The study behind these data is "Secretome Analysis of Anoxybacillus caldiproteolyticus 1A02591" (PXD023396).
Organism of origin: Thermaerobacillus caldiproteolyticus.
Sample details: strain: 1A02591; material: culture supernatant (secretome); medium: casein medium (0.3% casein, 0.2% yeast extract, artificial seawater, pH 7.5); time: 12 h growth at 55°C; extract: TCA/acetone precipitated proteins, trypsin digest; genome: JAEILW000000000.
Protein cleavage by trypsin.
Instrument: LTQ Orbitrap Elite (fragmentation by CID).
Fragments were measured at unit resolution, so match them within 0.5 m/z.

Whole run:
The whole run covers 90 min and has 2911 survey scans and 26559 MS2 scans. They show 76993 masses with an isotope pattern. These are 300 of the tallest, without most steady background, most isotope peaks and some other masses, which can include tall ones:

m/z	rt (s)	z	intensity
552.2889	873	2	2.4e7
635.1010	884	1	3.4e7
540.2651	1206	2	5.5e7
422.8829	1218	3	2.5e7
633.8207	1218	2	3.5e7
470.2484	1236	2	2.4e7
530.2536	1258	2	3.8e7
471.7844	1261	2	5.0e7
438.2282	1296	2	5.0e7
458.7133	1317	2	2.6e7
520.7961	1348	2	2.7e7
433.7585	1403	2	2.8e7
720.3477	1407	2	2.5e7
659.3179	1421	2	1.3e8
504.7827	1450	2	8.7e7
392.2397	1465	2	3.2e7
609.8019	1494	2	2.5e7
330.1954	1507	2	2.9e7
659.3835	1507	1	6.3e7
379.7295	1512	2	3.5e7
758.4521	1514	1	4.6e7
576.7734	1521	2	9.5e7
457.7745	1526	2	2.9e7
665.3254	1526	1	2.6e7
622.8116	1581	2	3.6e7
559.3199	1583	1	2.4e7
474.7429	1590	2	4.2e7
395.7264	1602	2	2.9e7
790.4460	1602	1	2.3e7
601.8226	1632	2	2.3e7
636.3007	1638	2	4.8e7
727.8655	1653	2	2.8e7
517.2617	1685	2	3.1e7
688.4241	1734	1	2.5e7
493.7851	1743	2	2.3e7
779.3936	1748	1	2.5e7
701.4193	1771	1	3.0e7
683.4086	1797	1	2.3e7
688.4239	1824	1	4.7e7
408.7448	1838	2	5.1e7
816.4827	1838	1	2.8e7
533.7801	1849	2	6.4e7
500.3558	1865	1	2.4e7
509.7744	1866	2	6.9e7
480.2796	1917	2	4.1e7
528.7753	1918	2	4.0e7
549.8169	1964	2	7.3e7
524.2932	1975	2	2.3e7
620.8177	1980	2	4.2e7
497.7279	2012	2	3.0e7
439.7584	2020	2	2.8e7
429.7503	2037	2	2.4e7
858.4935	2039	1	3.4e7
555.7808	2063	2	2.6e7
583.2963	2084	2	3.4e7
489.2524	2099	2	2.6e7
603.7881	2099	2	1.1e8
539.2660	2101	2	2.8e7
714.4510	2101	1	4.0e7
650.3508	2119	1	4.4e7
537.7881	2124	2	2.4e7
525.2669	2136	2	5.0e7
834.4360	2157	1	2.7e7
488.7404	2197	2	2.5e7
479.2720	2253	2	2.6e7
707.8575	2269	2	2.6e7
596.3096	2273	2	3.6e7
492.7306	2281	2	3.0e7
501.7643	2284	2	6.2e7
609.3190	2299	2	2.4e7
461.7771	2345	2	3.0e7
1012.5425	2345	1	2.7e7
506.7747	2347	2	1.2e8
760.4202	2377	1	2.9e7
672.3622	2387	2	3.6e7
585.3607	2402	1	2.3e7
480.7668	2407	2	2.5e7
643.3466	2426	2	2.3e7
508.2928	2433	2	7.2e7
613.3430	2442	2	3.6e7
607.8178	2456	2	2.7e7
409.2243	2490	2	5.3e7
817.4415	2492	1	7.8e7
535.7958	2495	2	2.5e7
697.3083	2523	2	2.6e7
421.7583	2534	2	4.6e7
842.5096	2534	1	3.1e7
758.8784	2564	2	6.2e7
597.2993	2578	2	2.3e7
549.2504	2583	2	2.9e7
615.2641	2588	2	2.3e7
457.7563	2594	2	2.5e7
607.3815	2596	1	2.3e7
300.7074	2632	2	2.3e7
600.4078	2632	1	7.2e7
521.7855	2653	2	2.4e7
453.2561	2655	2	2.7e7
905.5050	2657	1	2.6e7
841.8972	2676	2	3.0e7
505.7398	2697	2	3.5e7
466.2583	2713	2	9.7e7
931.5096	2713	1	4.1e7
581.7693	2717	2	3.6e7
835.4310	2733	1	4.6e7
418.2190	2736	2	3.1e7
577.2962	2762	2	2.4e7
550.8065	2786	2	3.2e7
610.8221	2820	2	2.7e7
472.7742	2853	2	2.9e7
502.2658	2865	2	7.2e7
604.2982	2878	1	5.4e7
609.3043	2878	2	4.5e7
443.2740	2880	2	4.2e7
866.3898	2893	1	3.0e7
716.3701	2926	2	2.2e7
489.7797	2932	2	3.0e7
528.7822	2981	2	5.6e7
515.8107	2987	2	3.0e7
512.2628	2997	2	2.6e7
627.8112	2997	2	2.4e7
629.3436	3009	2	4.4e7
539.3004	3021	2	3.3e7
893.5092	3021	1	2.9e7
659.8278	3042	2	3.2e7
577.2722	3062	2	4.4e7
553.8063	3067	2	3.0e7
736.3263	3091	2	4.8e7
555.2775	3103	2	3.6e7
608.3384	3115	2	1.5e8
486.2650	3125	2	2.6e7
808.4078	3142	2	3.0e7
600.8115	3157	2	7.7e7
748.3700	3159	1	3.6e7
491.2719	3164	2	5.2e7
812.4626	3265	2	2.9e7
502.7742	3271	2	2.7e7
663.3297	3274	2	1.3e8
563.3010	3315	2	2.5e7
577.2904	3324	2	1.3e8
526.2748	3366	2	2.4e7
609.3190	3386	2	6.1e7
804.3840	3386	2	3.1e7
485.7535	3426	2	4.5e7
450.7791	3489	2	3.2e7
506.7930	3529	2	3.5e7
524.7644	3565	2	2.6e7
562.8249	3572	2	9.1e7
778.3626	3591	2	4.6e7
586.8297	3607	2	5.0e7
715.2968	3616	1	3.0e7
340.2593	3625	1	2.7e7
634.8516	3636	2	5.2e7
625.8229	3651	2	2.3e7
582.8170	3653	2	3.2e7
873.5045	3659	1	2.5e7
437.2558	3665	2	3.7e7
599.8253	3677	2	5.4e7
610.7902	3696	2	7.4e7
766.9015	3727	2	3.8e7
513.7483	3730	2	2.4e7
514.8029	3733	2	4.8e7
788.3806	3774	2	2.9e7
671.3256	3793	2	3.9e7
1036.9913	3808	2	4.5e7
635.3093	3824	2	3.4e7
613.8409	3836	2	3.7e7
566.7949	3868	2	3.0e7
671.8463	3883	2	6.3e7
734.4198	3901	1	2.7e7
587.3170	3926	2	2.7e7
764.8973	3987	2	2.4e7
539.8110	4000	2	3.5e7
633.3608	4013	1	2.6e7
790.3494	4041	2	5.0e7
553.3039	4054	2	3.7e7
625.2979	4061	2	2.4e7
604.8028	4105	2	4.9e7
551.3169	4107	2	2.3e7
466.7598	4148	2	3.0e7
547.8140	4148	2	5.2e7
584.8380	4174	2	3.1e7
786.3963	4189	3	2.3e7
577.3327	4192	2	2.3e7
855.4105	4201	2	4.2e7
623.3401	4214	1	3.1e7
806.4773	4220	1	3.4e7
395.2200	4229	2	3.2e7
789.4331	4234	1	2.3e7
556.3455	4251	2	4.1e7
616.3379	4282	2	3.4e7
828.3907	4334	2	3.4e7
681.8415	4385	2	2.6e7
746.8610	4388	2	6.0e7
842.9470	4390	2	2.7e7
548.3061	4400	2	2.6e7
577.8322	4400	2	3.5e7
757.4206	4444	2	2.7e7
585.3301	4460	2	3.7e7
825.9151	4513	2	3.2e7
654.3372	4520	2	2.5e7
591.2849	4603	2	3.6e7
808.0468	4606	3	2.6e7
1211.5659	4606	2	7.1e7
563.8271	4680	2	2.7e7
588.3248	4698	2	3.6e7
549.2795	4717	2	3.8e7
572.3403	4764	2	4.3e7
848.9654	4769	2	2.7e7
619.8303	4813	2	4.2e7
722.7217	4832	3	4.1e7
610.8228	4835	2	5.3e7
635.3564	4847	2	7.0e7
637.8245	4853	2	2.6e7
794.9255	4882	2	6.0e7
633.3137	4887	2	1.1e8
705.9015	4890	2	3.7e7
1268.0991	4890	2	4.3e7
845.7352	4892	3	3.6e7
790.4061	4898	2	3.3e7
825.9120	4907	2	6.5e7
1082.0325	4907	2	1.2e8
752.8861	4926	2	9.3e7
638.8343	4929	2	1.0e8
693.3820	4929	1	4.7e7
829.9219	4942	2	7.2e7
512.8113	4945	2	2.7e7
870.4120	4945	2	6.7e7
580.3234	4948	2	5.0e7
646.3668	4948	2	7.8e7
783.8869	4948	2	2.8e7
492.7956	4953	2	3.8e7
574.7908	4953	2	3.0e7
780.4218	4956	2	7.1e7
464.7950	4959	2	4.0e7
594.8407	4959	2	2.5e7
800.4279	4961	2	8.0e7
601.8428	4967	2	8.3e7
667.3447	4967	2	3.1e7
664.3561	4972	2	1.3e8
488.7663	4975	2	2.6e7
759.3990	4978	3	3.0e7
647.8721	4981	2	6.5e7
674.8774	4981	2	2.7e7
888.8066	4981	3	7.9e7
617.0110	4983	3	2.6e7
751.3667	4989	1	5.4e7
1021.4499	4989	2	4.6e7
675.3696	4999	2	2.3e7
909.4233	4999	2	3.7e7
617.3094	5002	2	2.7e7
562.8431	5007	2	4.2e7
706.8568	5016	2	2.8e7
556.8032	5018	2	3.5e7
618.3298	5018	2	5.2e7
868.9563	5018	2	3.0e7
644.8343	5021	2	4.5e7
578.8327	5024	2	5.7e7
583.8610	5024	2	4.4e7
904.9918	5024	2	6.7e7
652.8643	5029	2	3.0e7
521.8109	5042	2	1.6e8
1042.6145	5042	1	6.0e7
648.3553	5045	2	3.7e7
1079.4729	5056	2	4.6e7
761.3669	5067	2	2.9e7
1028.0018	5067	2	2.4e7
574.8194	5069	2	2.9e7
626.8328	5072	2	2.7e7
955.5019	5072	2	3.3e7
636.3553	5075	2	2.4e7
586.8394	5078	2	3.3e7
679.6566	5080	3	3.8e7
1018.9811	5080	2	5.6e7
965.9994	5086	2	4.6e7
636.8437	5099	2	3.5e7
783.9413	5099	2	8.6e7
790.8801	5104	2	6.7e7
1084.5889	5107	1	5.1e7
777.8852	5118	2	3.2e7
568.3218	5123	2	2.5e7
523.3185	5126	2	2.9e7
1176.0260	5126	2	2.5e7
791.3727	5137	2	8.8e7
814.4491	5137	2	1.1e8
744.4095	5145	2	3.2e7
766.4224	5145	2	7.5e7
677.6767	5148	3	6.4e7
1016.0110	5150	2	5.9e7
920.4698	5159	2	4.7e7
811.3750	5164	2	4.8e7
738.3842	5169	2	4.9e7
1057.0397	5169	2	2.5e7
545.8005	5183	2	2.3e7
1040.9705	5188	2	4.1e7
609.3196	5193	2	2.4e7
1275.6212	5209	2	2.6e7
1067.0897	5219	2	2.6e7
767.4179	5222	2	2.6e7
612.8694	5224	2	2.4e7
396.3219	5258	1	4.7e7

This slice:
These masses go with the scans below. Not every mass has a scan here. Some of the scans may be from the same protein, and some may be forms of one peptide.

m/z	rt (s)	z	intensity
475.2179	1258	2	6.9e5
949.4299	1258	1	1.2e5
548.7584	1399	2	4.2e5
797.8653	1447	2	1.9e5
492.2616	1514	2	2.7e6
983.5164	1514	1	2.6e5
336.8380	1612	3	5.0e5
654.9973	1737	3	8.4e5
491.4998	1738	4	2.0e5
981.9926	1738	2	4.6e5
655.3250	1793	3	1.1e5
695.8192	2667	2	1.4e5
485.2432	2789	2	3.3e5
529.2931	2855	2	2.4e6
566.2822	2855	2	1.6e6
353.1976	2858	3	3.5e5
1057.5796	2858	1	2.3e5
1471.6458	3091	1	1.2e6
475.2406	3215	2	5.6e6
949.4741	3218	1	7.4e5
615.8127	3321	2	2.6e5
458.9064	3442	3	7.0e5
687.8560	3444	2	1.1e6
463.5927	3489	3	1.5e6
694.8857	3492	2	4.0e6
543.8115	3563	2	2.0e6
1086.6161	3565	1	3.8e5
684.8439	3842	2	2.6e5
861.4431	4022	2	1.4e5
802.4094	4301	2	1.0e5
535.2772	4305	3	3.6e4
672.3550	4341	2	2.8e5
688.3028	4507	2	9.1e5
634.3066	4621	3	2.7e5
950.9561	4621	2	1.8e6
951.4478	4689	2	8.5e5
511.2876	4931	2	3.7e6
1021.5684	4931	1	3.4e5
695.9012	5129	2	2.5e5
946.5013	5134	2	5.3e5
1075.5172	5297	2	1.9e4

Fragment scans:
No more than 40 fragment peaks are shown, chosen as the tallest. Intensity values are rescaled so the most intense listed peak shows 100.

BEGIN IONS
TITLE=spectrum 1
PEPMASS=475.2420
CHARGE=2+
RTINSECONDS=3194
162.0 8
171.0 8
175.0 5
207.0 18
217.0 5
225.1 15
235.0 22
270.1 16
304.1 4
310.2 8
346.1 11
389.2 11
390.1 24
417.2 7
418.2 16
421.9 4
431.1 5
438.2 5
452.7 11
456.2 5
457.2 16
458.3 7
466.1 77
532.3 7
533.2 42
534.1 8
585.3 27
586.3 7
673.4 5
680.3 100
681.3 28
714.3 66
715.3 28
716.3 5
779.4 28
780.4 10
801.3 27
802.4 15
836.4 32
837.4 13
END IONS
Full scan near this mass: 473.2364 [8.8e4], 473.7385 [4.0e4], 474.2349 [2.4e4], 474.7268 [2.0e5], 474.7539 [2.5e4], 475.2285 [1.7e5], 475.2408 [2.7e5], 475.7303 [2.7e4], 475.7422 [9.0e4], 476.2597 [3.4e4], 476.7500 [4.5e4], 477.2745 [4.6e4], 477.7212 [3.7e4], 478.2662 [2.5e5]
Assignments: 175.0 y1 | 304.1 y2 | 418.2 y3 | 533.2 y4 | 680.3 y5 | 779.4 y6 | 390.1 y6 2+ | 836.4 y7 | 171.0 b2 | 270.1 b3 | 417.2 b4 | 532.3 b5 | 466.1 p-H2O 2+ | 534.1 y4 13C | 681.3 y5 13C | 780.4 y6 13C | 837.4 y7 13C
Peptide: IGVFDNER, 99%

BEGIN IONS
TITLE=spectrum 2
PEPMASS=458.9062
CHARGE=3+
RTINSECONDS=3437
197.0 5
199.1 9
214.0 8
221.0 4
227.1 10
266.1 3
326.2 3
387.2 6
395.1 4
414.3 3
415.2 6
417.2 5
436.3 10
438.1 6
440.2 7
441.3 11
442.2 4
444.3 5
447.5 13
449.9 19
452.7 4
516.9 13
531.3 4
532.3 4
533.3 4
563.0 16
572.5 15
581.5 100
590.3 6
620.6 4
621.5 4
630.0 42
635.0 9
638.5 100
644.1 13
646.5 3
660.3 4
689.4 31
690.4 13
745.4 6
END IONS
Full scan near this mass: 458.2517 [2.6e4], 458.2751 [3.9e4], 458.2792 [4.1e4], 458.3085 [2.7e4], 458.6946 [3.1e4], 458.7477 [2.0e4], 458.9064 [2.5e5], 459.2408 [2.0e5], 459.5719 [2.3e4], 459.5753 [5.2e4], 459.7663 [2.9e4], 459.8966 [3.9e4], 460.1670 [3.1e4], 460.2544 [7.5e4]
Assignments: 531.3 y4 | 660.3 y5 | 387.2 y6 2+ | 452.7 y7 2+ | 516.9 y8 2+ | 581.5 y9 2+ | 638.5 y10 2+ | 214.0 b2 | 572.5 y9-H2O 2+ | 326.2 b3-NH3
Peptide: VNEQMLEDLRK, 99%

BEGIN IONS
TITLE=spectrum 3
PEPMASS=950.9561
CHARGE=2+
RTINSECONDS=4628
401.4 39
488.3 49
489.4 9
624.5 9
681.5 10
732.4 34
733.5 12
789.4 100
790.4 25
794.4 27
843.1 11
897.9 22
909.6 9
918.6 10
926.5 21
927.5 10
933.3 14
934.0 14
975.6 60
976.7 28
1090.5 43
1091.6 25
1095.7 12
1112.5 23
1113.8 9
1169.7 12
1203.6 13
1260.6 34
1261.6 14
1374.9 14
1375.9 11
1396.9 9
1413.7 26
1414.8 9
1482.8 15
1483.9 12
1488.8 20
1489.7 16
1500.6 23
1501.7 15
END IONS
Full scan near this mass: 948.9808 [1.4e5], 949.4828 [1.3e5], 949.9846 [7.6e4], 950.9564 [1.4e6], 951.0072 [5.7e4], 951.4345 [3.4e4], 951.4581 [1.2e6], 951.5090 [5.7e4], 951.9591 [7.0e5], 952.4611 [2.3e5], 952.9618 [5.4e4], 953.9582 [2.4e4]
Assignments: 401.4 y3 | 488.3 y4 | 732.4 y6 | 789.4 y7 | 918.6 y8 | 975.6 y9 | 1090.5 y10 | 1203.6 y11 | 1260.6 y12 | 1488.8 y14 | 926.5 b9 | 1112.5 b11 | 1169.7 b12 | 1413.7 b14 | 1500.6 b15 | 843.1 y16-H2O 2+ | 624.5 b6-NH3 | 794.4 b8-NH3 | 1482.8 b15-H2O | 489.4 y4 13C | 733.5 y6 13C | 790.4 y7 13C | 927.5 b9 13C | 976.7 y9 13C | 1091.6 y10 13C | 1261.6 y12 13C | 1414.8 b14 13C | 1483.9 b15-H2O 13C | 1489.7 y14 13C | 1501.7 b15 13C
Peptide: VVDVNNGLDGEGPFSPER, 99%

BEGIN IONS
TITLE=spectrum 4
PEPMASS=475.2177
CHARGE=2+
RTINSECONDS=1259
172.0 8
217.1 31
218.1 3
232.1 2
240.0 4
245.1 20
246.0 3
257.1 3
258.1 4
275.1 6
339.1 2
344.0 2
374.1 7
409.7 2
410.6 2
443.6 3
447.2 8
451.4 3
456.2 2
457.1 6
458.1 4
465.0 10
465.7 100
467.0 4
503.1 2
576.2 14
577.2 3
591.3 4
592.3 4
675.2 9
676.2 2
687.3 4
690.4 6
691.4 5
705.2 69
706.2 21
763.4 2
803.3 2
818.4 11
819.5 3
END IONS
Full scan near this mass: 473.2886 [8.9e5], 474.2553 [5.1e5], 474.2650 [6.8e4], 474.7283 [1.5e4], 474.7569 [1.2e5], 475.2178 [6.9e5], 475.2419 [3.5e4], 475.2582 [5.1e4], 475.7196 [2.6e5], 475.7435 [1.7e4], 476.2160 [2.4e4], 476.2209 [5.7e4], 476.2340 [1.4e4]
Assignments: 275.1 y2 | 447.2 y4 | 576.2 y5 | 705.2 y6 | 818.4 y7 | 409.7 y7 2+ | 245.1 b2 | 374.1 b3 | 503.1 b4 | 675.2 b6 | 803.3 b7 | 257.1 y2-H2O | 258.1 y2-NH3 | 687.3 y6-H2O | 217.1 a2 | 577.2 y5 13C | 676.2 b6 13C | 706.2 y6 13C | 819.5 y7 13C
Peptide: MIEEGDQK, 99%

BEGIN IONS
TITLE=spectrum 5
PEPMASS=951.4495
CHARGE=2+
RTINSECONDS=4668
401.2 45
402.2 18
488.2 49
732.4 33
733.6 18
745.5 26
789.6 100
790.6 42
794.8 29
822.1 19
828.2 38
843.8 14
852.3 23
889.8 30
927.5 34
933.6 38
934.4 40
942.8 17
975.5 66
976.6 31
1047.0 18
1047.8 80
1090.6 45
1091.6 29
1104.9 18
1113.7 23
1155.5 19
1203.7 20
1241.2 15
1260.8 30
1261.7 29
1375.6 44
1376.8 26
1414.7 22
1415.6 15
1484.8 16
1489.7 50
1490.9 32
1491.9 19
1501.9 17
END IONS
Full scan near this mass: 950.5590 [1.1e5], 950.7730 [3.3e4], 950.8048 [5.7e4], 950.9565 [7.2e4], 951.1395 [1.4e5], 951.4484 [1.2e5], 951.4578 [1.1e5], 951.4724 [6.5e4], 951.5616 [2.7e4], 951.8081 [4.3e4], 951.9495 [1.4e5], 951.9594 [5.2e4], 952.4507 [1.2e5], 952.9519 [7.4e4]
Relative to scan 3, the neutral mass is about 0.99 Da heavier. Shared peaks include that scan's y3, y6, y7, y9, y10, y11 and y12.
Assignments: 401.2 y3 | 732.4 y6 | 789.6 y7 | 975.5 y9 | 1090.6 y10 | 1203.7 y11 | 1260.8 y12 | 1375.6 y13 | 1489.7 y14 | 745.5 y14 2+ | 794.8 y15 2+ | 852.3 y16 2+ | 927.5 b9 | 1113.7 b11 | 1414.7 b14 | 1484.8 b15-NH3 | 488.2 y4 or y9 2+ | 942.8 p-H2O 2+ | 733.6 y6 13C | 790.6 y7 13C | 976.6 y9 13C | 1091.6 y10 13C | 1261.7 y12 13C | 1376.8 y13 13C | 1415.6 b14 13C
Peptide: VVDVNN(deam)GLDGEGPFSPER, 95%

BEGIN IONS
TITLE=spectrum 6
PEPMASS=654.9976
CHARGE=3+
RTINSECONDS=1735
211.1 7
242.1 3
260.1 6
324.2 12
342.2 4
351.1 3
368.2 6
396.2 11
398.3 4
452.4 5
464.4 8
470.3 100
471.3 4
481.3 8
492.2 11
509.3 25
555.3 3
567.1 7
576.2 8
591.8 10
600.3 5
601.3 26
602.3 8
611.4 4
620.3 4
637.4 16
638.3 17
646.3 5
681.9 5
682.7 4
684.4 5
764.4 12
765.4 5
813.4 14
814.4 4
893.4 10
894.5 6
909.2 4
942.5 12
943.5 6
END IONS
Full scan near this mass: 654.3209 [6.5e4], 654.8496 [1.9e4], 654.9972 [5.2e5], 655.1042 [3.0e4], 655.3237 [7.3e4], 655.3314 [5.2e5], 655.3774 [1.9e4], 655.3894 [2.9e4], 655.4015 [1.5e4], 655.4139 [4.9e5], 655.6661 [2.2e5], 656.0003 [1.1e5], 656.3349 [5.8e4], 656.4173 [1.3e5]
Assignments: 601.3 y6 | 764.4 y7 | 893.4 y8 | 470.3 y12 3+ | 555.3 b5 | 684.4 b6 | 813.4 b7 | 942.5 b8 | 600.3 b10 2+ | 681.9 b11 2+ | 602.3 y6 13C | 765.4 y7 13C | 814.4 b7 13C | 894.5 y8 13C | 943.5 b8 13C
Peptide: VLRGEEEEKEYPGNSVK, 99%

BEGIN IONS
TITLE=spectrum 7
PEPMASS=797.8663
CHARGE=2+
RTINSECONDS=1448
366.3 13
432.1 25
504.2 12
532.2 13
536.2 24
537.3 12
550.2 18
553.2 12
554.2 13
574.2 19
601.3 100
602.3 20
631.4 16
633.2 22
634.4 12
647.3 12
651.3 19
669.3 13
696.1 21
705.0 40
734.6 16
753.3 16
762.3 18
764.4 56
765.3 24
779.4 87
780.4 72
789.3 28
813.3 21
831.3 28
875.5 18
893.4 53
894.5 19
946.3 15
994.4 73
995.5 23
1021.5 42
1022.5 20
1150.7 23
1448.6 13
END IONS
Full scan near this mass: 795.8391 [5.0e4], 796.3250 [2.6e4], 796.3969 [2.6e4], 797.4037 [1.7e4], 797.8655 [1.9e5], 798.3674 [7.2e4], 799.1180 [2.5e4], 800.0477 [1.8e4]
Compared with scan 6, the neutral mass is about 368.25 Da lighter. The peaks in common include that scan's y6, y7 and y8. Moved by the same mass: that scan's b8 to 574.2 (b5 here).
Assignments: 504.2 y5 | 601.3 y6 | 764.4 y7 | 893.4 y8 | 1021.5 y9 | 1150.7 y10 | 705.0 y12 2+ | 574.2 b5 | 831.3 b7 | 994.4 b8 | 1448.6 b13 | 875.5 y8-H2O | 813.3 b7-H2O | 602.3 y6 13C | 765.3 y7 13C | 894.5 y8 13C | 995.5 b8 13C | 1022.5 y9 13C
Peptide: GEEEEKEYPGNSVK, 99%

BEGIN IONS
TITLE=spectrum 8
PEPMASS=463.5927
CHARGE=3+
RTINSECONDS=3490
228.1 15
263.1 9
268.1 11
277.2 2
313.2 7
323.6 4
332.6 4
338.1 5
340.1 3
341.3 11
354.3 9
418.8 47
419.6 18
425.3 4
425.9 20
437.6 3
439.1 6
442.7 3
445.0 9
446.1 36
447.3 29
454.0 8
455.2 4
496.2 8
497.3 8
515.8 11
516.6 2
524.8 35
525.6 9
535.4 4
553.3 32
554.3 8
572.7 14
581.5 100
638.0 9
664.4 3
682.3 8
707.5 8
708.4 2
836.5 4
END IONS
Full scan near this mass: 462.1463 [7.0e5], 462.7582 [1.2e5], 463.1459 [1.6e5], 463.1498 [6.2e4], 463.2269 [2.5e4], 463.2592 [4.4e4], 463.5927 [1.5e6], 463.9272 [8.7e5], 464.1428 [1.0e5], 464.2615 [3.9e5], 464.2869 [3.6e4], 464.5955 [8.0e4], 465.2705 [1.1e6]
Assignments: 338.1 y2 | 439.1 y3 | 496.2 y4 | 553.3 y5 | 277.2 y5 2+ | 682.3 y6 | 524.8 y9 2+ | 581.5 y10 2+ | 638.0 y11 2+ | 425.9 y11 3+ | 445.0 y12 3+ | 228.1 b3 | 341.3 b4 | 497.3 b5 | 707.5 b7 | 354.3 b7 2+ | 836.5 b8 | 418.8 b8 2+ | 515.8 y9-H2O 2+ | 554.3 y5 13C | 708.4 b7 13C
Peptide: GGLLRPIEGGTYR, 99%

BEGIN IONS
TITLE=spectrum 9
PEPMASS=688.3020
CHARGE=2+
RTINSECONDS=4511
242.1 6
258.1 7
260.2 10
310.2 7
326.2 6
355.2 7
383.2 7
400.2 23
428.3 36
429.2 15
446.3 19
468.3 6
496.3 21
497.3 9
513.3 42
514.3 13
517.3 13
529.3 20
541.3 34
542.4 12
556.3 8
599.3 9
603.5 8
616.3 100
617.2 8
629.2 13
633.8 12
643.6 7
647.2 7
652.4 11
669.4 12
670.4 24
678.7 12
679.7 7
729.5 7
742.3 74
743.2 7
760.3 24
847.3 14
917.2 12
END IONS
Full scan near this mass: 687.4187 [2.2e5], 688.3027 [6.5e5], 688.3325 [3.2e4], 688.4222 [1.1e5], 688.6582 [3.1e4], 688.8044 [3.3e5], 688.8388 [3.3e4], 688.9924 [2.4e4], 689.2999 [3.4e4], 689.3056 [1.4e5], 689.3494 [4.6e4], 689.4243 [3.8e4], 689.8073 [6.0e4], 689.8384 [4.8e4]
Assignments: nothing assigned
Peptide: none found

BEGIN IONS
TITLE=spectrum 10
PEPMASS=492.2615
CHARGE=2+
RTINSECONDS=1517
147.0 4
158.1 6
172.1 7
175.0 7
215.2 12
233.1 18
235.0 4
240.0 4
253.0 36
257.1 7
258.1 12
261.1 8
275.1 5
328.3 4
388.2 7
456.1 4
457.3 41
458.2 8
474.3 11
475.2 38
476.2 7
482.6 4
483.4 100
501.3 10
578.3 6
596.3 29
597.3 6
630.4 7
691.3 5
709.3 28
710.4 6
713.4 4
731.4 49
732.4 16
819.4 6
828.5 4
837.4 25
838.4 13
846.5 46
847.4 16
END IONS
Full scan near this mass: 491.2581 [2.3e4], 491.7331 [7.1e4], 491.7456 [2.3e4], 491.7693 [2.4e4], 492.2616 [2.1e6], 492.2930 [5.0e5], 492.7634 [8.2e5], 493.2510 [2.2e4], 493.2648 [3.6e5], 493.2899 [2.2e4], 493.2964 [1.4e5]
Assignments: 147.0 y1 | 275.1 y2 | 388.2 y3 | 501.3 y4 | 630.4 y5 | 731.4 y6 | 846.5 y7 | 253.0 b2 | 596.3 b5 | 709.3 b6 | 837.4 b7 | 257.1 y2-H2O | 258.1 y2-NH3 | 713.4 y6-H2O | 828.5 y7-H2O | 235.0 b2-H2O | 233.1 b4-H2O 2+ | 578.3 b5-H2O | 691.3 b6-H2O | 819.4 b7-H2O | 483.4 p-H2O 2+ | 597.3 b5 13C | 710.4 b6 13C | 732.4 y6 13C | 838.4 b7 13C | 847.4 y7 13C
Peptide: HDTEILQK, 99%

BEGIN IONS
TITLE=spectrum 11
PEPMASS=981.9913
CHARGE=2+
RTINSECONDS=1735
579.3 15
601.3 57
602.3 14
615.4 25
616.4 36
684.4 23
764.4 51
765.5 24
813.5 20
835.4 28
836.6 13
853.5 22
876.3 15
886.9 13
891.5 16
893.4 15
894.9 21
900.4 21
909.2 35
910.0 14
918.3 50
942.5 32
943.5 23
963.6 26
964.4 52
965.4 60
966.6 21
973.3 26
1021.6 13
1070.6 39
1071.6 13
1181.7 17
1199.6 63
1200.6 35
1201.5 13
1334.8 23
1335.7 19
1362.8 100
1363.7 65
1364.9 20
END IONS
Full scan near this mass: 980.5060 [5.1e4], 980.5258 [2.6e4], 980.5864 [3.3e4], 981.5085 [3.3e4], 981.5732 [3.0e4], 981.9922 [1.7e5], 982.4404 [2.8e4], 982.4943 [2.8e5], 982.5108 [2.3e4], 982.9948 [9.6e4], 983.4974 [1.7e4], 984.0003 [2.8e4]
The same neutral mass as scan 6, in a different charge state and at about the same time. Shared peaks include scan 6's b6, b7, b8, y6, y7 and y8.
Assignments: 601.3 y6 | 764.4 y7 | 893.4 y8 | 1021.6 y9 | 684.4 b6 | 813.5 b7 | 942.5 b8 | 1070.6 b9 | 1199.6 b10 | 1362.8 b11 | 909.2 b16 2+ | 973.3 p-H2O 2+ | 602.3 y6 13C | 765.5 y7 13C | 943.5 b8 13C | 1071.6 b9 13C | 1200.6 b10 13C | 1363.7 b11 13C
Peptide: VLRGEEEEKEYPGNSVK, 99%

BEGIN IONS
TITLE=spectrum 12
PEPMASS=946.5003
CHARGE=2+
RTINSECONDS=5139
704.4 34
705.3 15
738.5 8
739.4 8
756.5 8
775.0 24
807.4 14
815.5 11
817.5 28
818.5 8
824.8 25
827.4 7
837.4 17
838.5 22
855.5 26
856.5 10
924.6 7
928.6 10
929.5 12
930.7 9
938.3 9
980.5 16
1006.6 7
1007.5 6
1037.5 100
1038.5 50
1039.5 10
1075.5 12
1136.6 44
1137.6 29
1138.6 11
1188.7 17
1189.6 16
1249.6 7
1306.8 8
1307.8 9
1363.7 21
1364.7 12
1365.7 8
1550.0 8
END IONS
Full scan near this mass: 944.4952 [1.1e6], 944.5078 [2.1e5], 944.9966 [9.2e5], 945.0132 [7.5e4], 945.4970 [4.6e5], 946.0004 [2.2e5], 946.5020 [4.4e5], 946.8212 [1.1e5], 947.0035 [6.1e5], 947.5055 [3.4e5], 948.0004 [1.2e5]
Assignments: 704.4 y7 | 817.5 y8 | 980.5 y9 | 1037.5 y10 | 1136.6 y11 | 1249.6 y12 | 1306.8 y13 | 1363.7 y14 | 775.0 y16 2+ | 756.5 b8 | 855.5 b9 | 1075.5 b11 | 1188.7 b12 | 738.5 b8-H2O | 837.4 b9-H2O | 838.5 b9-NH3 | 705.3 y7 13C | 818.5 y8 13C | 856.5 b9 13C | 1038.5 y10 13C | 1137.6 y11 13C | 1189.6 b12 13C | 1364.7 y14 13C
Peptide: MLVGQGGLVGYLGTNDAVK, 99%

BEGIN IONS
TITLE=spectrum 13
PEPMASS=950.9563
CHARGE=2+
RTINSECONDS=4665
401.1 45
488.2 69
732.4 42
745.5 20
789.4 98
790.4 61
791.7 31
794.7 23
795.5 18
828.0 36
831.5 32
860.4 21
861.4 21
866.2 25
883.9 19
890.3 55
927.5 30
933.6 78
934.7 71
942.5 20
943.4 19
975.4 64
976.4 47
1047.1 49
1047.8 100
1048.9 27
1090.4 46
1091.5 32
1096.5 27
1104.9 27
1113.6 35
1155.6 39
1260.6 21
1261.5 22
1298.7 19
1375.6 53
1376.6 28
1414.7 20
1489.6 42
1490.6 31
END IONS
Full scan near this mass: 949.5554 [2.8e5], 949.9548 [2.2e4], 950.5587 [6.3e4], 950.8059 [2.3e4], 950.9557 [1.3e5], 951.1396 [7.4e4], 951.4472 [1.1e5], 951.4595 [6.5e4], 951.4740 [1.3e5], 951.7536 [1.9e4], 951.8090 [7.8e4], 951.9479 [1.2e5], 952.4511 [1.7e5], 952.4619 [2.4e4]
Same precursor as scan 3. Recurring here: scan 3's y3, y4, y6, y7, y9, y10 and y12.
Assignments: 401.1 y3 | 488.2 y4 | 732.4 y6 | 789.4 y7 | 975.4 y9 | 1090.4 y10 | 1260.6 y12 | 794.7 y15 2+ | 790.4 y7 13C | 976.4 y9 13C | 1091.5 y10 13C
Peptide: VVDVNNGLDGEGPFSPER, 90%

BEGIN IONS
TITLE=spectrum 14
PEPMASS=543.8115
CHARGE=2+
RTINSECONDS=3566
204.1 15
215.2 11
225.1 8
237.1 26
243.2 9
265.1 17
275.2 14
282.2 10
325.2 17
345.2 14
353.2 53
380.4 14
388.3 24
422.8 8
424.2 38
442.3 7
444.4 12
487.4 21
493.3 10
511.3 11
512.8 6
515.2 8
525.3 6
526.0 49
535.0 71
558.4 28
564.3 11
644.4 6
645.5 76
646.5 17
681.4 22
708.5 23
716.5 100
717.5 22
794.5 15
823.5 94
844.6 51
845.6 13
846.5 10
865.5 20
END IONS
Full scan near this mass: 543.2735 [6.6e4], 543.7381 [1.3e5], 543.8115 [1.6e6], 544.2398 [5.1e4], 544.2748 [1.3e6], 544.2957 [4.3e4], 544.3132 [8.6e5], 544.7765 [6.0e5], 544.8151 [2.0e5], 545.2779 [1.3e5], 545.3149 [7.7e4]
Assignments: 204.1 y2 | 275.2 y3 | 388.3 y4 | 487.4 y5 | 558.4 y6 | 645.5 y7 | 716.5 y8 | 844.6 y10 | 422.8 y10 2+ | 243.2 b2 | 442.3 b5 | 225.1 b2-H2O | 282.2 b3-H2O | 353.2 b4-H2O | 424.2 b5-H2O | 511.3 b6-H2O | 681.4 b8-H2O | 794.5 b9-H2O | 865.5 b10-H2O | 215.2 a2 | 535.0 p-H2O 2+ | 646.5 y7 13C | 717.5 y8 13C | 845.6 y10 13C
Peptide: EIGAASAVLAGK, 99%

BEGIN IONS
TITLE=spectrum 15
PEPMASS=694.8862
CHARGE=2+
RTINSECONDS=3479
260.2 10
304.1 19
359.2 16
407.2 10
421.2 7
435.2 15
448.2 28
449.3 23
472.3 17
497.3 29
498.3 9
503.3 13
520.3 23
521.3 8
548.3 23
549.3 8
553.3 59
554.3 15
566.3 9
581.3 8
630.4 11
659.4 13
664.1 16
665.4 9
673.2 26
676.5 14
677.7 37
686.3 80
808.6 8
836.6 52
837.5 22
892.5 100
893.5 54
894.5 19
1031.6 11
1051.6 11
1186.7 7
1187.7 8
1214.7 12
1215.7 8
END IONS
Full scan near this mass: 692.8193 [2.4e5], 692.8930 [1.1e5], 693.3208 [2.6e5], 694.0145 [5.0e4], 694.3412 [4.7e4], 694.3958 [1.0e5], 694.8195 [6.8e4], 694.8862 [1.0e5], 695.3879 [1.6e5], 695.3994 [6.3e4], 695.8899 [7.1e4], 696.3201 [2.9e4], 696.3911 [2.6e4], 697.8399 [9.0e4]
Same neutral mass as scan 8, at another charge and at about the same time. The peaks in common include that scan's b5, b8, y5 and y10 2+.
Assignments: 553.3 y5 | 892.5 y8 | 581.3 y10 2+ | 497.3 b5 | 836.6 b8 | 1051.6 b11 | 1214.7 b12 | 421.2 y3-H2O | 1031.6 y9-NH3 | 808.6 a8 | 1186.7 a12 | 686.3 p-H2O 2+ | 498.3 b5 13C | 554.3 y5 13C | 837.5 b8 13C | 1215.7 b12 13C
Peptide: GGLLRPIEGGTYR, 99%

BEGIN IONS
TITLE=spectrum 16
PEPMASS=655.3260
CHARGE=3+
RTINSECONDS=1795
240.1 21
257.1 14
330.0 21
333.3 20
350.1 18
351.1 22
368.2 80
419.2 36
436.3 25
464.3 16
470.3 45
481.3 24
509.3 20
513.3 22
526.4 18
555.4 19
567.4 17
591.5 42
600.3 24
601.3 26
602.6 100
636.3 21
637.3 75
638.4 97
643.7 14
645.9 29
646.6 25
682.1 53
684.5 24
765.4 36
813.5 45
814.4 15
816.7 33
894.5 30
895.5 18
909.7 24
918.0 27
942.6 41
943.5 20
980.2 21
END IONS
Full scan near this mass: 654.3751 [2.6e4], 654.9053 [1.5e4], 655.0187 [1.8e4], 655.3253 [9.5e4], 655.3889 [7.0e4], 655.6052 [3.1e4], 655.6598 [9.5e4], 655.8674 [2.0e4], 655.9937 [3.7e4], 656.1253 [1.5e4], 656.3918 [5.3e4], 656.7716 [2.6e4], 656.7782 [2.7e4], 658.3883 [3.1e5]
Relative to scan 6, this peptide measures about 0.99 Da heavier. Recurring here: that scan's b5, b6, b7, b8, b10 2+ and b11 2+.
Assignments: 333.3 y3 | 602.6 y6 | 765.4 y7 | 894.5 y8 | 555.4 b5 | 684.5 b6 | 813.5 b7 | 942.6 b8 | 600.3 b10 2+ | 682.1 b11 2+ | 816.7 b14 2+ | 909.7 b16 2+ | 567.4 y10-H2O 2+ | 591.5 b10-H2O 2+ | 814.4 b7 13C | 895.5 y8 13C | 943.5 b8 13C
Peptide: VLRGEEEEKEYPGN(deam)SVK, 95%

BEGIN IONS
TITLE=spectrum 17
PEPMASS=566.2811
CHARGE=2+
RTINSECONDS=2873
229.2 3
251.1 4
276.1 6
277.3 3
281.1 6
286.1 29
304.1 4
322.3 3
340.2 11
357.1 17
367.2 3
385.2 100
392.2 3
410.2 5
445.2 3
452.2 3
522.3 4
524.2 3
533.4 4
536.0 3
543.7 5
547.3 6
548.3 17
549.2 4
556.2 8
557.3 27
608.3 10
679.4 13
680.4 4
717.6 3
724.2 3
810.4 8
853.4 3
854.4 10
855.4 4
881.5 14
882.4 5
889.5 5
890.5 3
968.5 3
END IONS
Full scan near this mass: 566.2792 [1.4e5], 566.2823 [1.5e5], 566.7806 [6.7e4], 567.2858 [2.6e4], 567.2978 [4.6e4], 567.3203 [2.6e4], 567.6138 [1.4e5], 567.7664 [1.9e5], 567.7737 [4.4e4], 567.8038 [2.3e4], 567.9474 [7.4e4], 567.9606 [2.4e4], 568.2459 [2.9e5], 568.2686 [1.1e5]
Assignments: 445.2 y4 | 608.3 y5 | 679.4 y6 | 340.2 y6 2+ | 810.4 y7 | 881.5 y8 | 251.1 b2 | 322.3 b3 | 524.2 b5 | 304.1 b3-H2O | 557.3 p-H2O 2+ | 680.4 y6 13C | 882.4 y8 13C
Peptide: YSAMAYQVAK, 99%

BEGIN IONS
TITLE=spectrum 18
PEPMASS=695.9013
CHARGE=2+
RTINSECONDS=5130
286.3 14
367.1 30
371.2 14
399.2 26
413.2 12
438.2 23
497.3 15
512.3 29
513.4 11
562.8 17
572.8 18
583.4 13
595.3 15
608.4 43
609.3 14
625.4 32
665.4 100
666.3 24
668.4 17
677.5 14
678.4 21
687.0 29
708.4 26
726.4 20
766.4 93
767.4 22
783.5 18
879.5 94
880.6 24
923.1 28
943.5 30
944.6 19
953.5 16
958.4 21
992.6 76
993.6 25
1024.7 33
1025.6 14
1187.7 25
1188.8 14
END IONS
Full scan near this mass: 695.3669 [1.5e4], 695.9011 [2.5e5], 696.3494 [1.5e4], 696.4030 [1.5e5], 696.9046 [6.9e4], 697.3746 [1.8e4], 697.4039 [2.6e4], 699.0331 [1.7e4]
Assignments: 367.1 y3 | 438.2 y4 | 608.4 y6 | 665.4 y7 | 766.4 y8 | 879.5 y9 | 992.6 y10 | 286.3 b3 | 399.2 b4 | 512.3 b5 | 625.4 b6 | 726.4 b7 | 783.5 b8 | 953.5 b10 | 1024.7 b11 | 1187.7 b12 | 708.4 b7-H2O | 371.2 a4 | 687.0 p-H2O 2+ | 513.4 b5 13C | 609.3 y6 13C | 666.3 y7 13C | 767.4 y8 13C | 880.6 y9 13C | 993.6 y10 13C | 1025.6 b11 13C | 1188.8 b12 13C
Peptide: VDAIILTGGLAYGK, 99%

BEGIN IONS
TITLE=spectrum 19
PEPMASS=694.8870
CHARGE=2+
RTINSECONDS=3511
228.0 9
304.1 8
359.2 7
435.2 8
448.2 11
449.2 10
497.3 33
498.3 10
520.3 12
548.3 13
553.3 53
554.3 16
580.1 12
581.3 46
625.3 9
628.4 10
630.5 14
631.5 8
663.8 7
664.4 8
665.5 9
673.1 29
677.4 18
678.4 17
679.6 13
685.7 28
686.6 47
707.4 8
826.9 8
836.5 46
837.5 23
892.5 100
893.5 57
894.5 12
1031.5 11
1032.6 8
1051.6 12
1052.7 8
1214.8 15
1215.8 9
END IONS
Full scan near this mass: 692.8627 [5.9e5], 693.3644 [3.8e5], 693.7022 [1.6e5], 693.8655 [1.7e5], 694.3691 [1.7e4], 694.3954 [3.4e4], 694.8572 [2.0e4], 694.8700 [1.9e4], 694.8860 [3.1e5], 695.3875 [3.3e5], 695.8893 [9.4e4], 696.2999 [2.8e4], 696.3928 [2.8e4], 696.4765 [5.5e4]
The same precursor as scan 15. Shared peaks include scan 15's b5, b8, b11, b12, y5, y8 and y10 2+.
Assignments: 553.3 y5 | 892.5 y8 | 581.3 y10 2+ | 228.0 b3 | 497.3 b5 | 707.4 b7 | 836.5 b8 | 1051.6 b11 | 1214.8 b12 | 1031.5 y9-NH3 | 685.7 p-H2O 2+ | 498.3 b5 13C | 554.3 y5 13C | 837.5 b8 13C | 1032.6 y9-NH3 13C | 1052.7 b11 13C | 1215.8 b12 13C
Peptide: GGLLRPIEGGTYR, 99%

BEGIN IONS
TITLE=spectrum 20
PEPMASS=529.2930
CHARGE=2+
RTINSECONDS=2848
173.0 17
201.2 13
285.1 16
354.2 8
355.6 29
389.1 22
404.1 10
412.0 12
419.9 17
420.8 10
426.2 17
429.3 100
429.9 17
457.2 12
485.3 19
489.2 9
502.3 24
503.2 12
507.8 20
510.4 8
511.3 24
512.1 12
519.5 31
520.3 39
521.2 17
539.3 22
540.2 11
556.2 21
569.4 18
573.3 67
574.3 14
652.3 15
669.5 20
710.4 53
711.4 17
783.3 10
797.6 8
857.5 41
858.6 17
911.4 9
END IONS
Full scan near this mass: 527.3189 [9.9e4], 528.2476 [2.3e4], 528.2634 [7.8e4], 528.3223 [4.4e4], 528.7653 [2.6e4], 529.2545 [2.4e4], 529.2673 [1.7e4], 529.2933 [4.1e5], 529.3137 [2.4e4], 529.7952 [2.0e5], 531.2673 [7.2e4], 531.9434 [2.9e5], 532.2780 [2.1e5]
Assignments: 389.1 y3 | 502.3 y4 | 573.3 y5 | 710.4 y6 | 857.5 y7 | 429.3 y7 2+ | 201.2 b2 | 556.2 b5 | 669.5 b6 | 783.3 b7 | 911.4 b8 | 173.0 a2 | 485.3 b4 or y4-NH3 | 520.3 p-H2O 2+ | 574.3 y5 13C | 711.4 y6 13C | 858.6 y7 13C
Peptide: SIFHALNQK, 99%

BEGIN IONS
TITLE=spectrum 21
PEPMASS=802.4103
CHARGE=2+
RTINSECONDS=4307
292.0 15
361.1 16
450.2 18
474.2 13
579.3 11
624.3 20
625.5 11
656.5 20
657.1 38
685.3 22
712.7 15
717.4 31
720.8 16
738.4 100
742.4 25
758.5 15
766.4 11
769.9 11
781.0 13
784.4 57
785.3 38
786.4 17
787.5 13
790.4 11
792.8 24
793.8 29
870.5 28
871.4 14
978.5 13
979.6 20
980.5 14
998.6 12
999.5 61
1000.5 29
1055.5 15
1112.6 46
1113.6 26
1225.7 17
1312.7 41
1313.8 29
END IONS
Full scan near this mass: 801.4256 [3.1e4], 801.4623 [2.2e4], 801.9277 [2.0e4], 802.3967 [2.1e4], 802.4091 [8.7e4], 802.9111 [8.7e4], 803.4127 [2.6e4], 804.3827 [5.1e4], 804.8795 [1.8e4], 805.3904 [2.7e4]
Assignments: 450.2 y3 | 579.3 y4 | 742.4 y5 | 870.5 y6 | 999.5 y7 | 1112.6 y8 | 1225.7 y9 | 1312.7 y10 | 657.1 y10 2+ | 292.0 b2 | 361.1 b3-H2O | 474.2 b4-H2O | 717.4 b6-NH3 | 871.4 y6 13C | 1000.5 y7 13C | 1113.6 y8 13C | 1313.8 y10 13C
Peptide: YQSIIEQYEFRK, 99%

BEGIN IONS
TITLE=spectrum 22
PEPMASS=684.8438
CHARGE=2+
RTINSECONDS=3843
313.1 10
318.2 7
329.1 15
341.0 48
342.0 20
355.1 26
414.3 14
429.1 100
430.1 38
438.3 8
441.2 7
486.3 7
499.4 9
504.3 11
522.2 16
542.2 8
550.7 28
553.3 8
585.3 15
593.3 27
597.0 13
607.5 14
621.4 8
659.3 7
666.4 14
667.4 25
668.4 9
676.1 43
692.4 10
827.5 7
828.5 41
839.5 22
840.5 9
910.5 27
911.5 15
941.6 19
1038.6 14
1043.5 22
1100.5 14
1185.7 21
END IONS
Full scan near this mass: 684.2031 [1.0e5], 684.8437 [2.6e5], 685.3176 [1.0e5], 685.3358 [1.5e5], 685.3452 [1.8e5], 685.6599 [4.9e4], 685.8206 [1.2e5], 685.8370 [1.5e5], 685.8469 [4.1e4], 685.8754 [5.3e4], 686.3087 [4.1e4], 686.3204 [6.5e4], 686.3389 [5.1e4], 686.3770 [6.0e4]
Assignments: 414.3 y4 | 692.4 y6 | 839.5 y7 | 910.5 y8 | 1038.6 y9 | 597.0 y11-H2O 2+ | 313.1 b4-H2O | 441.2 b5-H2O | 659.3 b7-H2O | 676.1 p-H2O 2+ | 911.5 y8 13C
Peptide: TGTAQAFYDGPIK, 99%

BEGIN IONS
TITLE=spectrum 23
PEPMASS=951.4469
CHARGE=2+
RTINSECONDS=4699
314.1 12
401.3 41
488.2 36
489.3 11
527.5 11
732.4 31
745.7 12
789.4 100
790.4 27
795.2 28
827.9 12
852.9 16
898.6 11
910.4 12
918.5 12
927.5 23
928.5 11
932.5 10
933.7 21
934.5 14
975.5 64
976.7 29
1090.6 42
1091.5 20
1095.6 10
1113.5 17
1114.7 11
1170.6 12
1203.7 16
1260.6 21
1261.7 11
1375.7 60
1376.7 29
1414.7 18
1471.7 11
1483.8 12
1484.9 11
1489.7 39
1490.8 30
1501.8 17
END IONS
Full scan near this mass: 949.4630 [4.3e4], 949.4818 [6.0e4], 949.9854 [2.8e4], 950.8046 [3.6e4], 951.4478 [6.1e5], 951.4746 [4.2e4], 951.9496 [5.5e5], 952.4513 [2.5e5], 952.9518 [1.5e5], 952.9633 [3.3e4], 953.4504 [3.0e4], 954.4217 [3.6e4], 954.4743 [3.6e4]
Same precursor as scan 5. Recurring here: that scan's y9, y10, y11, y12, y13, y14, y14 2+ and y15 2+.
Assignments: 401.3 y3 | 488.2 y4 | 732.4 y6 | 789.4 y7 | 918.5 y8 | 975.5 y9 | 1090.6 y10 | 1203.7 y11 | 1260.6 y12 | 1375.7 y13 | 1489.7 y14 | 745.7 y14 2+ | 795.2 y15 2+ | 527.5 b5 | 927.5 b9 | 1113.5 b11 | 1170.6 b12 | 1414.7 b14 | 1501.8 b15 | 1471.7 y14-H2O | 910.4 b9-NH3 | 1095.6 b11-H2O | 1483.8 b15-H2O | 489.3 y4 13C | 790.4 y7 13C | 928.5 b9 13C | 1091.5 y10 13C | 1261.7 y12 13C | 1376.7 y13 13C | 1484.9 b15-H2O 13C | 1490.8 y14 13C
Peptide: VVDVNN(deam)GLDGEGPFSPER, 95%

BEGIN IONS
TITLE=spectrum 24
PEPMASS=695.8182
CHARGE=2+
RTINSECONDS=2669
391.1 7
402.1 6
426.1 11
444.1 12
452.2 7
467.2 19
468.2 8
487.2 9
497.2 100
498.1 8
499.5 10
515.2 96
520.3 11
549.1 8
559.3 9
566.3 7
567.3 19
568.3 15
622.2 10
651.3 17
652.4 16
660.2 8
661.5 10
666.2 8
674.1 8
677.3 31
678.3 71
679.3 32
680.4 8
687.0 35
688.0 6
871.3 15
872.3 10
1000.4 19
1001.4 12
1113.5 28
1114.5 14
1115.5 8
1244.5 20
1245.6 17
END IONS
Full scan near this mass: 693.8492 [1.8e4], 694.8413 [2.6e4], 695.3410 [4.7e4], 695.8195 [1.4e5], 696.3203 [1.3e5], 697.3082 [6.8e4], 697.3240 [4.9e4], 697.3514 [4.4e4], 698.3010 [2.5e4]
Assignments: 391.1 y3 | 520.3 y4 | 559.3 y8 2+ | 871.3 b7 | 1000.4 b8 | 1113.5 b9 | 1244.5 b10 | 687.0 p-H2O 2+ | 872.3 b7 13C | 1001.4 b8 13C | 1114.5 b9 13C | 1245.6 b10 13C
Peptide: SGEYYRDEIMK, 99%

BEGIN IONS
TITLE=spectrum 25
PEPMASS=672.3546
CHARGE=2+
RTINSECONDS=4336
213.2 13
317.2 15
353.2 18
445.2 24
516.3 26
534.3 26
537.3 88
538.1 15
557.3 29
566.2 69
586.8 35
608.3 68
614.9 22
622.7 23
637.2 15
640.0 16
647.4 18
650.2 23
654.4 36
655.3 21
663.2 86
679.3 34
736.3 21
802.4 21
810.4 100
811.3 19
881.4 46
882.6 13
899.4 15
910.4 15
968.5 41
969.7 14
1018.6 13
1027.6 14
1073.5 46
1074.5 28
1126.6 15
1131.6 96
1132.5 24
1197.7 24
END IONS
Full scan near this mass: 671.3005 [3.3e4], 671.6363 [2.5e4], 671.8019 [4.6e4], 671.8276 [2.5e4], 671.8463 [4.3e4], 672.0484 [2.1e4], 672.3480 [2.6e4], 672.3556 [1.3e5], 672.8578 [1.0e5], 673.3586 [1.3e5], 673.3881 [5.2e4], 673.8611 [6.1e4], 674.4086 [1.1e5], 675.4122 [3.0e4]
Relative to scan 17, the neutral mass is about 212.15 Da heavier. Recurring here: that scan's y5, y6, y7 and y8. Shifted by that mass: scan 17's b3 to 534.3 (b5 here), b5 to 736.3 (b7 here).
Assignments: 317.2 y3 | 608.3 y5 | 679.3 y6 | 810.4 y7 | 881.4 y8 | 968.5 y9 | 1131.6 y10 | 566.2 y10 2+ | 213.2 b2 | 534.3 b5 | 736.3 b7 | 899.4 b8 | 1027.6 b9 | 1126.6 b10 | 1197.7 b11 | 557.3 y10-H2O 2+ | 516.3 b5-H2O | 445.2 y4 or b4-H2O | 663.2 p-H2O 2+ | 811.3 y7 13C | 1132.5 y10 13C
Peptide: LVYSAMAYQVAK, 99%

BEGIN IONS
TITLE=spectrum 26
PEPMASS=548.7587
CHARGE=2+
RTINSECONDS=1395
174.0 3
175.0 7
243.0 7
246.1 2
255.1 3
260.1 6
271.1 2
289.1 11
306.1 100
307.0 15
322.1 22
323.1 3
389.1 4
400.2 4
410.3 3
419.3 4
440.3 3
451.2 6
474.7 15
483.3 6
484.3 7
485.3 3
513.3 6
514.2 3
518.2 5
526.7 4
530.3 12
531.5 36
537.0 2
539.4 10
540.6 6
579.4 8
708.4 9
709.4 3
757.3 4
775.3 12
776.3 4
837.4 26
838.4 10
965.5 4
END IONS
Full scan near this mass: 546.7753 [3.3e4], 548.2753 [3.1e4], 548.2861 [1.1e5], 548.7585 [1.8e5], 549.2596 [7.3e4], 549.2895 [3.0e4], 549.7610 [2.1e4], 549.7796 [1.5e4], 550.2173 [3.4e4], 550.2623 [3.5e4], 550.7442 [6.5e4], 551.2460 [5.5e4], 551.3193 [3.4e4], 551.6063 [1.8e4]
Assignments: 175.0 y1 | 322.1 y2 | 451.2 y3 | 579.4 y4 | 708.4 y5 | 837.4 y6 | 419.3 y6 2+ | 965.5 y7 | 483.3 y7 2+ | 260.1 b2 | 389.1 b3 | 518.2 b4 | 775.3 b6 | 243.0 b2-NH3 | 757.3 b6-H2O | 474.7 y7-H2O 2+ or y7-NH3 2+ | 709.4 y5 13C | 776.3 b6 13C | 838.4 y6 13C
Peptide: MQEEKEFR, 99%

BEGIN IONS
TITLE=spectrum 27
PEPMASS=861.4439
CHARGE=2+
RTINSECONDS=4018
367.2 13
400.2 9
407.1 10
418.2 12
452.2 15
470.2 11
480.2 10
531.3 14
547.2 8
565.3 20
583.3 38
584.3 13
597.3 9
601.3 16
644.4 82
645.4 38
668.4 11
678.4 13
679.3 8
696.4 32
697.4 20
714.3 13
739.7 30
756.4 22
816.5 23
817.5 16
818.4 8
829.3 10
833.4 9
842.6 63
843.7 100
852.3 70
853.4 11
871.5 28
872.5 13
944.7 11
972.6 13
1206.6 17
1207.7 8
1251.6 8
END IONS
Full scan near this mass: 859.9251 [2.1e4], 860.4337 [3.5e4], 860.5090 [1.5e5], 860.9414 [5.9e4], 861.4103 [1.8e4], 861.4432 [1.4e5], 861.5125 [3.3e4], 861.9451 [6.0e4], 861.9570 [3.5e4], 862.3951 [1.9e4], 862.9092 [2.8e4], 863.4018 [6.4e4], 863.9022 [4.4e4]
Assignments: nothing assigned
Peptide: unassigned

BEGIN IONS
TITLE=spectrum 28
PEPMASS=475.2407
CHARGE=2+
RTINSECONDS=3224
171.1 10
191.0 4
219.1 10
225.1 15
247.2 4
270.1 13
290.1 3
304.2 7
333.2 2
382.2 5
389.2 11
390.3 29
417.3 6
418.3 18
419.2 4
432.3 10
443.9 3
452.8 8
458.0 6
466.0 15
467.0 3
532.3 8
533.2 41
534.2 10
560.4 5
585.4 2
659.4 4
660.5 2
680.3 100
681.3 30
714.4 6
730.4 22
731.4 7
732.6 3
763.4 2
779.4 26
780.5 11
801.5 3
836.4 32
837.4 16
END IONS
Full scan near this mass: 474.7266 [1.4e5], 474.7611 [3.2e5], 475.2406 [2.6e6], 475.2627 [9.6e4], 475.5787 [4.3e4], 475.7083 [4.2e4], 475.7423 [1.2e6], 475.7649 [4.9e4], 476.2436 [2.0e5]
Same precursor as scan 1. The peaks in common include scan 1's b5, y2, y3, y4, y5, y6, y6 2+ and y7.
Assignments: 304.2 y2 | 418.3 y3 | 533.2 y4 | 680.3 y5 | 779.4 y6 | 390.3 y6 2+ | 836.4 y7 | 171.1 b2 | 270.1 b3 | 417.3 b4 | 532.3 b5 | 389.2 a4 | 466.0 p-H2O 2+ | 419.2 y3 13C | 534.2 y4 13C | 681.3 y5 13C | 780.5 y6 13C | 837.4 y7 13C
Peptide: IGVFDNER, 99%

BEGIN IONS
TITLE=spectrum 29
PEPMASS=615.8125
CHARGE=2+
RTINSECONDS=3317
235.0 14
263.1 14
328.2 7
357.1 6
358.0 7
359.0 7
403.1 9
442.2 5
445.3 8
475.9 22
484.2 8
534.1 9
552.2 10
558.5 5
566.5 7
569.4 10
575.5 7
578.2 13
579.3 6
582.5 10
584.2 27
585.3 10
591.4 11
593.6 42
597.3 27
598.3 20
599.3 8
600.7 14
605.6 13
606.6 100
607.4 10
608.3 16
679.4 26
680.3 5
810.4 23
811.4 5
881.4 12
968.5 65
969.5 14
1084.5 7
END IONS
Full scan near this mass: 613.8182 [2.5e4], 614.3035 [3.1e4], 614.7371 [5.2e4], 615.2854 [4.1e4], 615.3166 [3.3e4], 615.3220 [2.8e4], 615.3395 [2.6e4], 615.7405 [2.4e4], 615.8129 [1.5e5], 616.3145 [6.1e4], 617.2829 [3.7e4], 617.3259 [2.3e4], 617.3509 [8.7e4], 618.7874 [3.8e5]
Against scan 17, the neutral mass is about 99.06 Da heavier. Shared peaks include that scan's y4, y5, y6, y7 and y8.
Assignments: 445.3 y4 | 608.3 y5 | 679.4 y6 | 810.4 y7 | 881.4 y8 | 968.5 y9 | 566.5 y10 2+ | 263.1 b2 | 552.2 b5 | 1084.5 b10 | 475.9 y9-H2O 2+ | 403.1 b4-H2O | 534.1 b5-H2O | 235.0 a2 | 606.6 p-H2O 2+ | 680.3 y6 13C | 811.4 y7 13C | 969.5 y9 13C
Peptide: VYSAMAYQVAK, 99%

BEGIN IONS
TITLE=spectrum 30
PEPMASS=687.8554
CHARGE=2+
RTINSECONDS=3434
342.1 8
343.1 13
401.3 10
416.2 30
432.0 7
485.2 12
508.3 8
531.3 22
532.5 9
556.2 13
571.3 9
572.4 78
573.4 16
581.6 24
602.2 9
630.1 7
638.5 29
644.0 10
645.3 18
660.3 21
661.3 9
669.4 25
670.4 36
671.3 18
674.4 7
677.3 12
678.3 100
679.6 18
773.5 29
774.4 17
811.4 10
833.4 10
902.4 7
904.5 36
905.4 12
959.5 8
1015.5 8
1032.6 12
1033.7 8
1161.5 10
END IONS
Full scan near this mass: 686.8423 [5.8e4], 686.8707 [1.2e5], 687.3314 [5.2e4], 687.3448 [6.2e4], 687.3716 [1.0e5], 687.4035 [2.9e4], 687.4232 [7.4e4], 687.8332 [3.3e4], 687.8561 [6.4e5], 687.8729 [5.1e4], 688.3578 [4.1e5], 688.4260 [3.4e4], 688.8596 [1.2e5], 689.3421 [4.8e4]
The same neutral mass as scan 2, in a different charge state and at about the same time. Recurring here: scan 2's y4, y5 and y10 2+.
Assignments: 416.2 y3 | 531.3 y4 | 660.3 y5 | 773.5 y6 | 904.5 y7 | 1032.6 y8 | 1161.5 y9 | 638.5 y10 2+ | 343.1 b3 | 602.2 b5 | 959.5 b8 | 1015.5 y8-NH3 | 572.4 y9-H2O 2+ | 532.5 y4 13C | 661.3 y5 13C | 774.4 y6 13C | 905.4 y7 13C | 1033.7 y8 13C
Peptide: VNEQMLEDLRK, 99%

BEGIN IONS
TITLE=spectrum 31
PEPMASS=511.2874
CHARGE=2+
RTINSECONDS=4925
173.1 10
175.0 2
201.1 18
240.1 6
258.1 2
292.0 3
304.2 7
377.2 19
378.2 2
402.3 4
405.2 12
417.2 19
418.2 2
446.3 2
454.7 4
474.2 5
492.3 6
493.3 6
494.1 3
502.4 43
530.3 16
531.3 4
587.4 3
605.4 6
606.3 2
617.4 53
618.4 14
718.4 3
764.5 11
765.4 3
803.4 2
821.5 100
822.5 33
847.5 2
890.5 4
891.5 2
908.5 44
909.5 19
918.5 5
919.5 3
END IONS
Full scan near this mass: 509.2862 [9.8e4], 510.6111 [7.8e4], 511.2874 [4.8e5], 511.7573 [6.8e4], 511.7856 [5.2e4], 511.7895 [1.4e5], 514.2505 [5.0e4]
Assignments: 175.0 y1 | 304.2 y2 | 417.2 y3 | 530.3 y4 | 617.4 y5 | 764.5 y6 | 821.5 y7 | 908.5 y8 | 454.7 y8 2+ | 201.1 b2 | 258.1 b3 | 405.2 b4 | 492.3 b5 | 605.4 b6 | 718.4 b7 | 847.5 b8 | 803.4 y7-H2O | 402.3 y7-H2O 2+ | 890.5 y8-H2O | 240.1 b3-H2O | 474.2 b5-H2O | 587.4 b6-H2O | 173.1 a2 | 377.2 a4 | 502.4 p-H2O 2+ | 418.2 y3 13C | 531.3 y4 13C | 606.3 b6 13C | 618.4 y5 13C | 765.4 y6 13C | 822.5 y7 13C | 909.5 y8 13C
Peptide: ISGFSLIER, 99%

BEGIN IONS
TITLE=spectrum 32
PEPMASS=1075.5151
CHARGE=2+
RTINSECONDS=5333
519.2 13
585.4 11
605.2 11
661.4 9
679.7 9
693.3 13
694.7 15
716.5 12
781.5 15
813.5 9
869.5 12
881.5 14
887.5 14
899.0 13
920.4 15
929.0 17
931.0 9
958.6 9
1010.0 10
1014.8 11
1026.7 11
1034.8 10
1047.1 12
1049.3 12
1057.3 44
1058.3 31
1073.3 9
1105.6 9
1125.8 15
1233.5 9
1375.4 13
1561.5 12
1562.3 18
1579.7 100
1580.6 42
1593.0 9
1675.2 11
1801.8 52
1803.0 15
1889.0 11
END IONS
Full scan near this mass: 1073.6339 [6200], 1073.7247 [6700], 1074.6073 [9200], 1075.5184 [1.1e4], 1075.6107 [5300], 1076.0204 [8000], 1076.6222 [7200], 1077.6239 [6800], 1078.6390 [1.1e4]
Assignments: nothing assigned
Peptide: no confident match

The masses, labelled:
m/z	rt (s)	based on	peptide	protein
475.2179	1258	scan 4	MIEEGDQK	buk
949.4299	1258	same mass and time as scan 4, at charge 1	MIEEGDQK	buk
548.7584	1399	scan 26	MQEEKEFR	buk
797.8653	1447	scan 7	GEEEEKEYPGNSVK	buk
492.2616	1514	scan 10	HDTEILQK	buk
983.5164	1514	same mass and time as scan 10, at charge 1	HDTEILQK	buk
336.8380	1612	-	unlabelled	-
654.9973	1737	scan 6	VLRGEEEEKEYPGNSVK	buk
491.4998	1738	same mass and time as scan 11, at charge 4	VLRGEEEEKEYPGNSVK	buk
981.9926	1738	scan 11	VLRGEEEEKEYPGNSVK	buk
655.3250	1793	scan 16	VLRGEEEEKEYPGN(deam)SVK	buk
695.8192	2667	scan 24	SGEYYRDEIMK	buk
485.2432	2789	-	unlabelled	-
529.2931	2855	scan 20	SIFHALNQK	buk
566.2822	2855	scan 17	YSAMAYQVAK	buk
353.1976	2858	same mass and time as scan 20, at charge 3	SIFHALNQK	buk
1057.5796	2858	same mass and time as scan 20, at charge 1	SIFHALNQK	buk
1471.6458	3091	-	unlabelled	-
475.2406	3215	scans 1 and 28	IGVFDNER	buk
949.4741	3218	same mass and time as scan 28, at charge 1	IGVFDNER	buk
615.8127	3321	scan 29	VYSAMAYQVAK	buk
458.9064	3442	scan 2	VNEQMLEDLRK	buk
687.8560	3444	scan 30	VNEQMLEDLRK	buk
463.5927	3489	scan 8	GGLLRPIEGGTYR	buk
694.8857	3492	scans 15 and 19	GGLLRPIEGGTYR	buk
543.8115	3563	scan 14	EIGAASAVLAGK	buk
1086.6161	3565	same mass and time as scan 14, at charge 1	EIGAASAVLAGK	buk
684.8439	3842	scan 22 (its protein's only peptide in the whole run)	TGTAQAFYDGPIK	Cell division protein FtsI/penicillin-binding protein 2 (A0A7W0BX04) (rests on one peptide)
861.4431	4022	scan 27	unlabelled	-
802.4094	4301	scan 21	YQSIIEQYEFRK	buk
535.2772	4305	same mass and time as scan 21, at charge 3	YQSIIEQYEFRK	buk
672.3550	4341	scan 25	LVYSAMAYQVAK	buk
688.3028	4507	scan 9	unlabelled	-
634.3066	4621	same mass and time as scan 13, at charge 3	VVDVNNGLDGEGPFSPER	buk
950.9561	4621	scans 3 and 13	VVDVNNGLDGEGPFSPER	buk
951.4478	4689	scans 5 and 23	VVDVNN(deam)GLDGEGPFSPER	buk
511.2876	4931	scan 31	ISGFSLIER	buk
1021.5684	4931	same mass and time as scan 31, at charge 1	ISGFSLIER	buk
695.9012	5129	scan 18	VDAIILTGGLAYGK	buk
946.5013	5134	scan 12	MLVGQGGLVGYLGTNDAVK	buk
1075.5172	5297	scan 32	unlabelled	-

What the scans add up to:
- Scans 1, 2, 3, 4, 5, 6, 7, 8, 10, 11, 12, 13, 14, 15, 16, 17, 18, 19, 20, 21, 23, 24, 25, 26, 28, 29, 30 and 31: 19 peptides of Probable butyrate kinase (buk, A0A7V9Z3I8, Thermaerobacillus caldiproteolyticus). These scans cover residues 1-8, 21-28, 37-56, 80-103, 146-154, 156-164, 202-219, 234-263, 267-274, 277-314 and 349-365 of its 370 residues.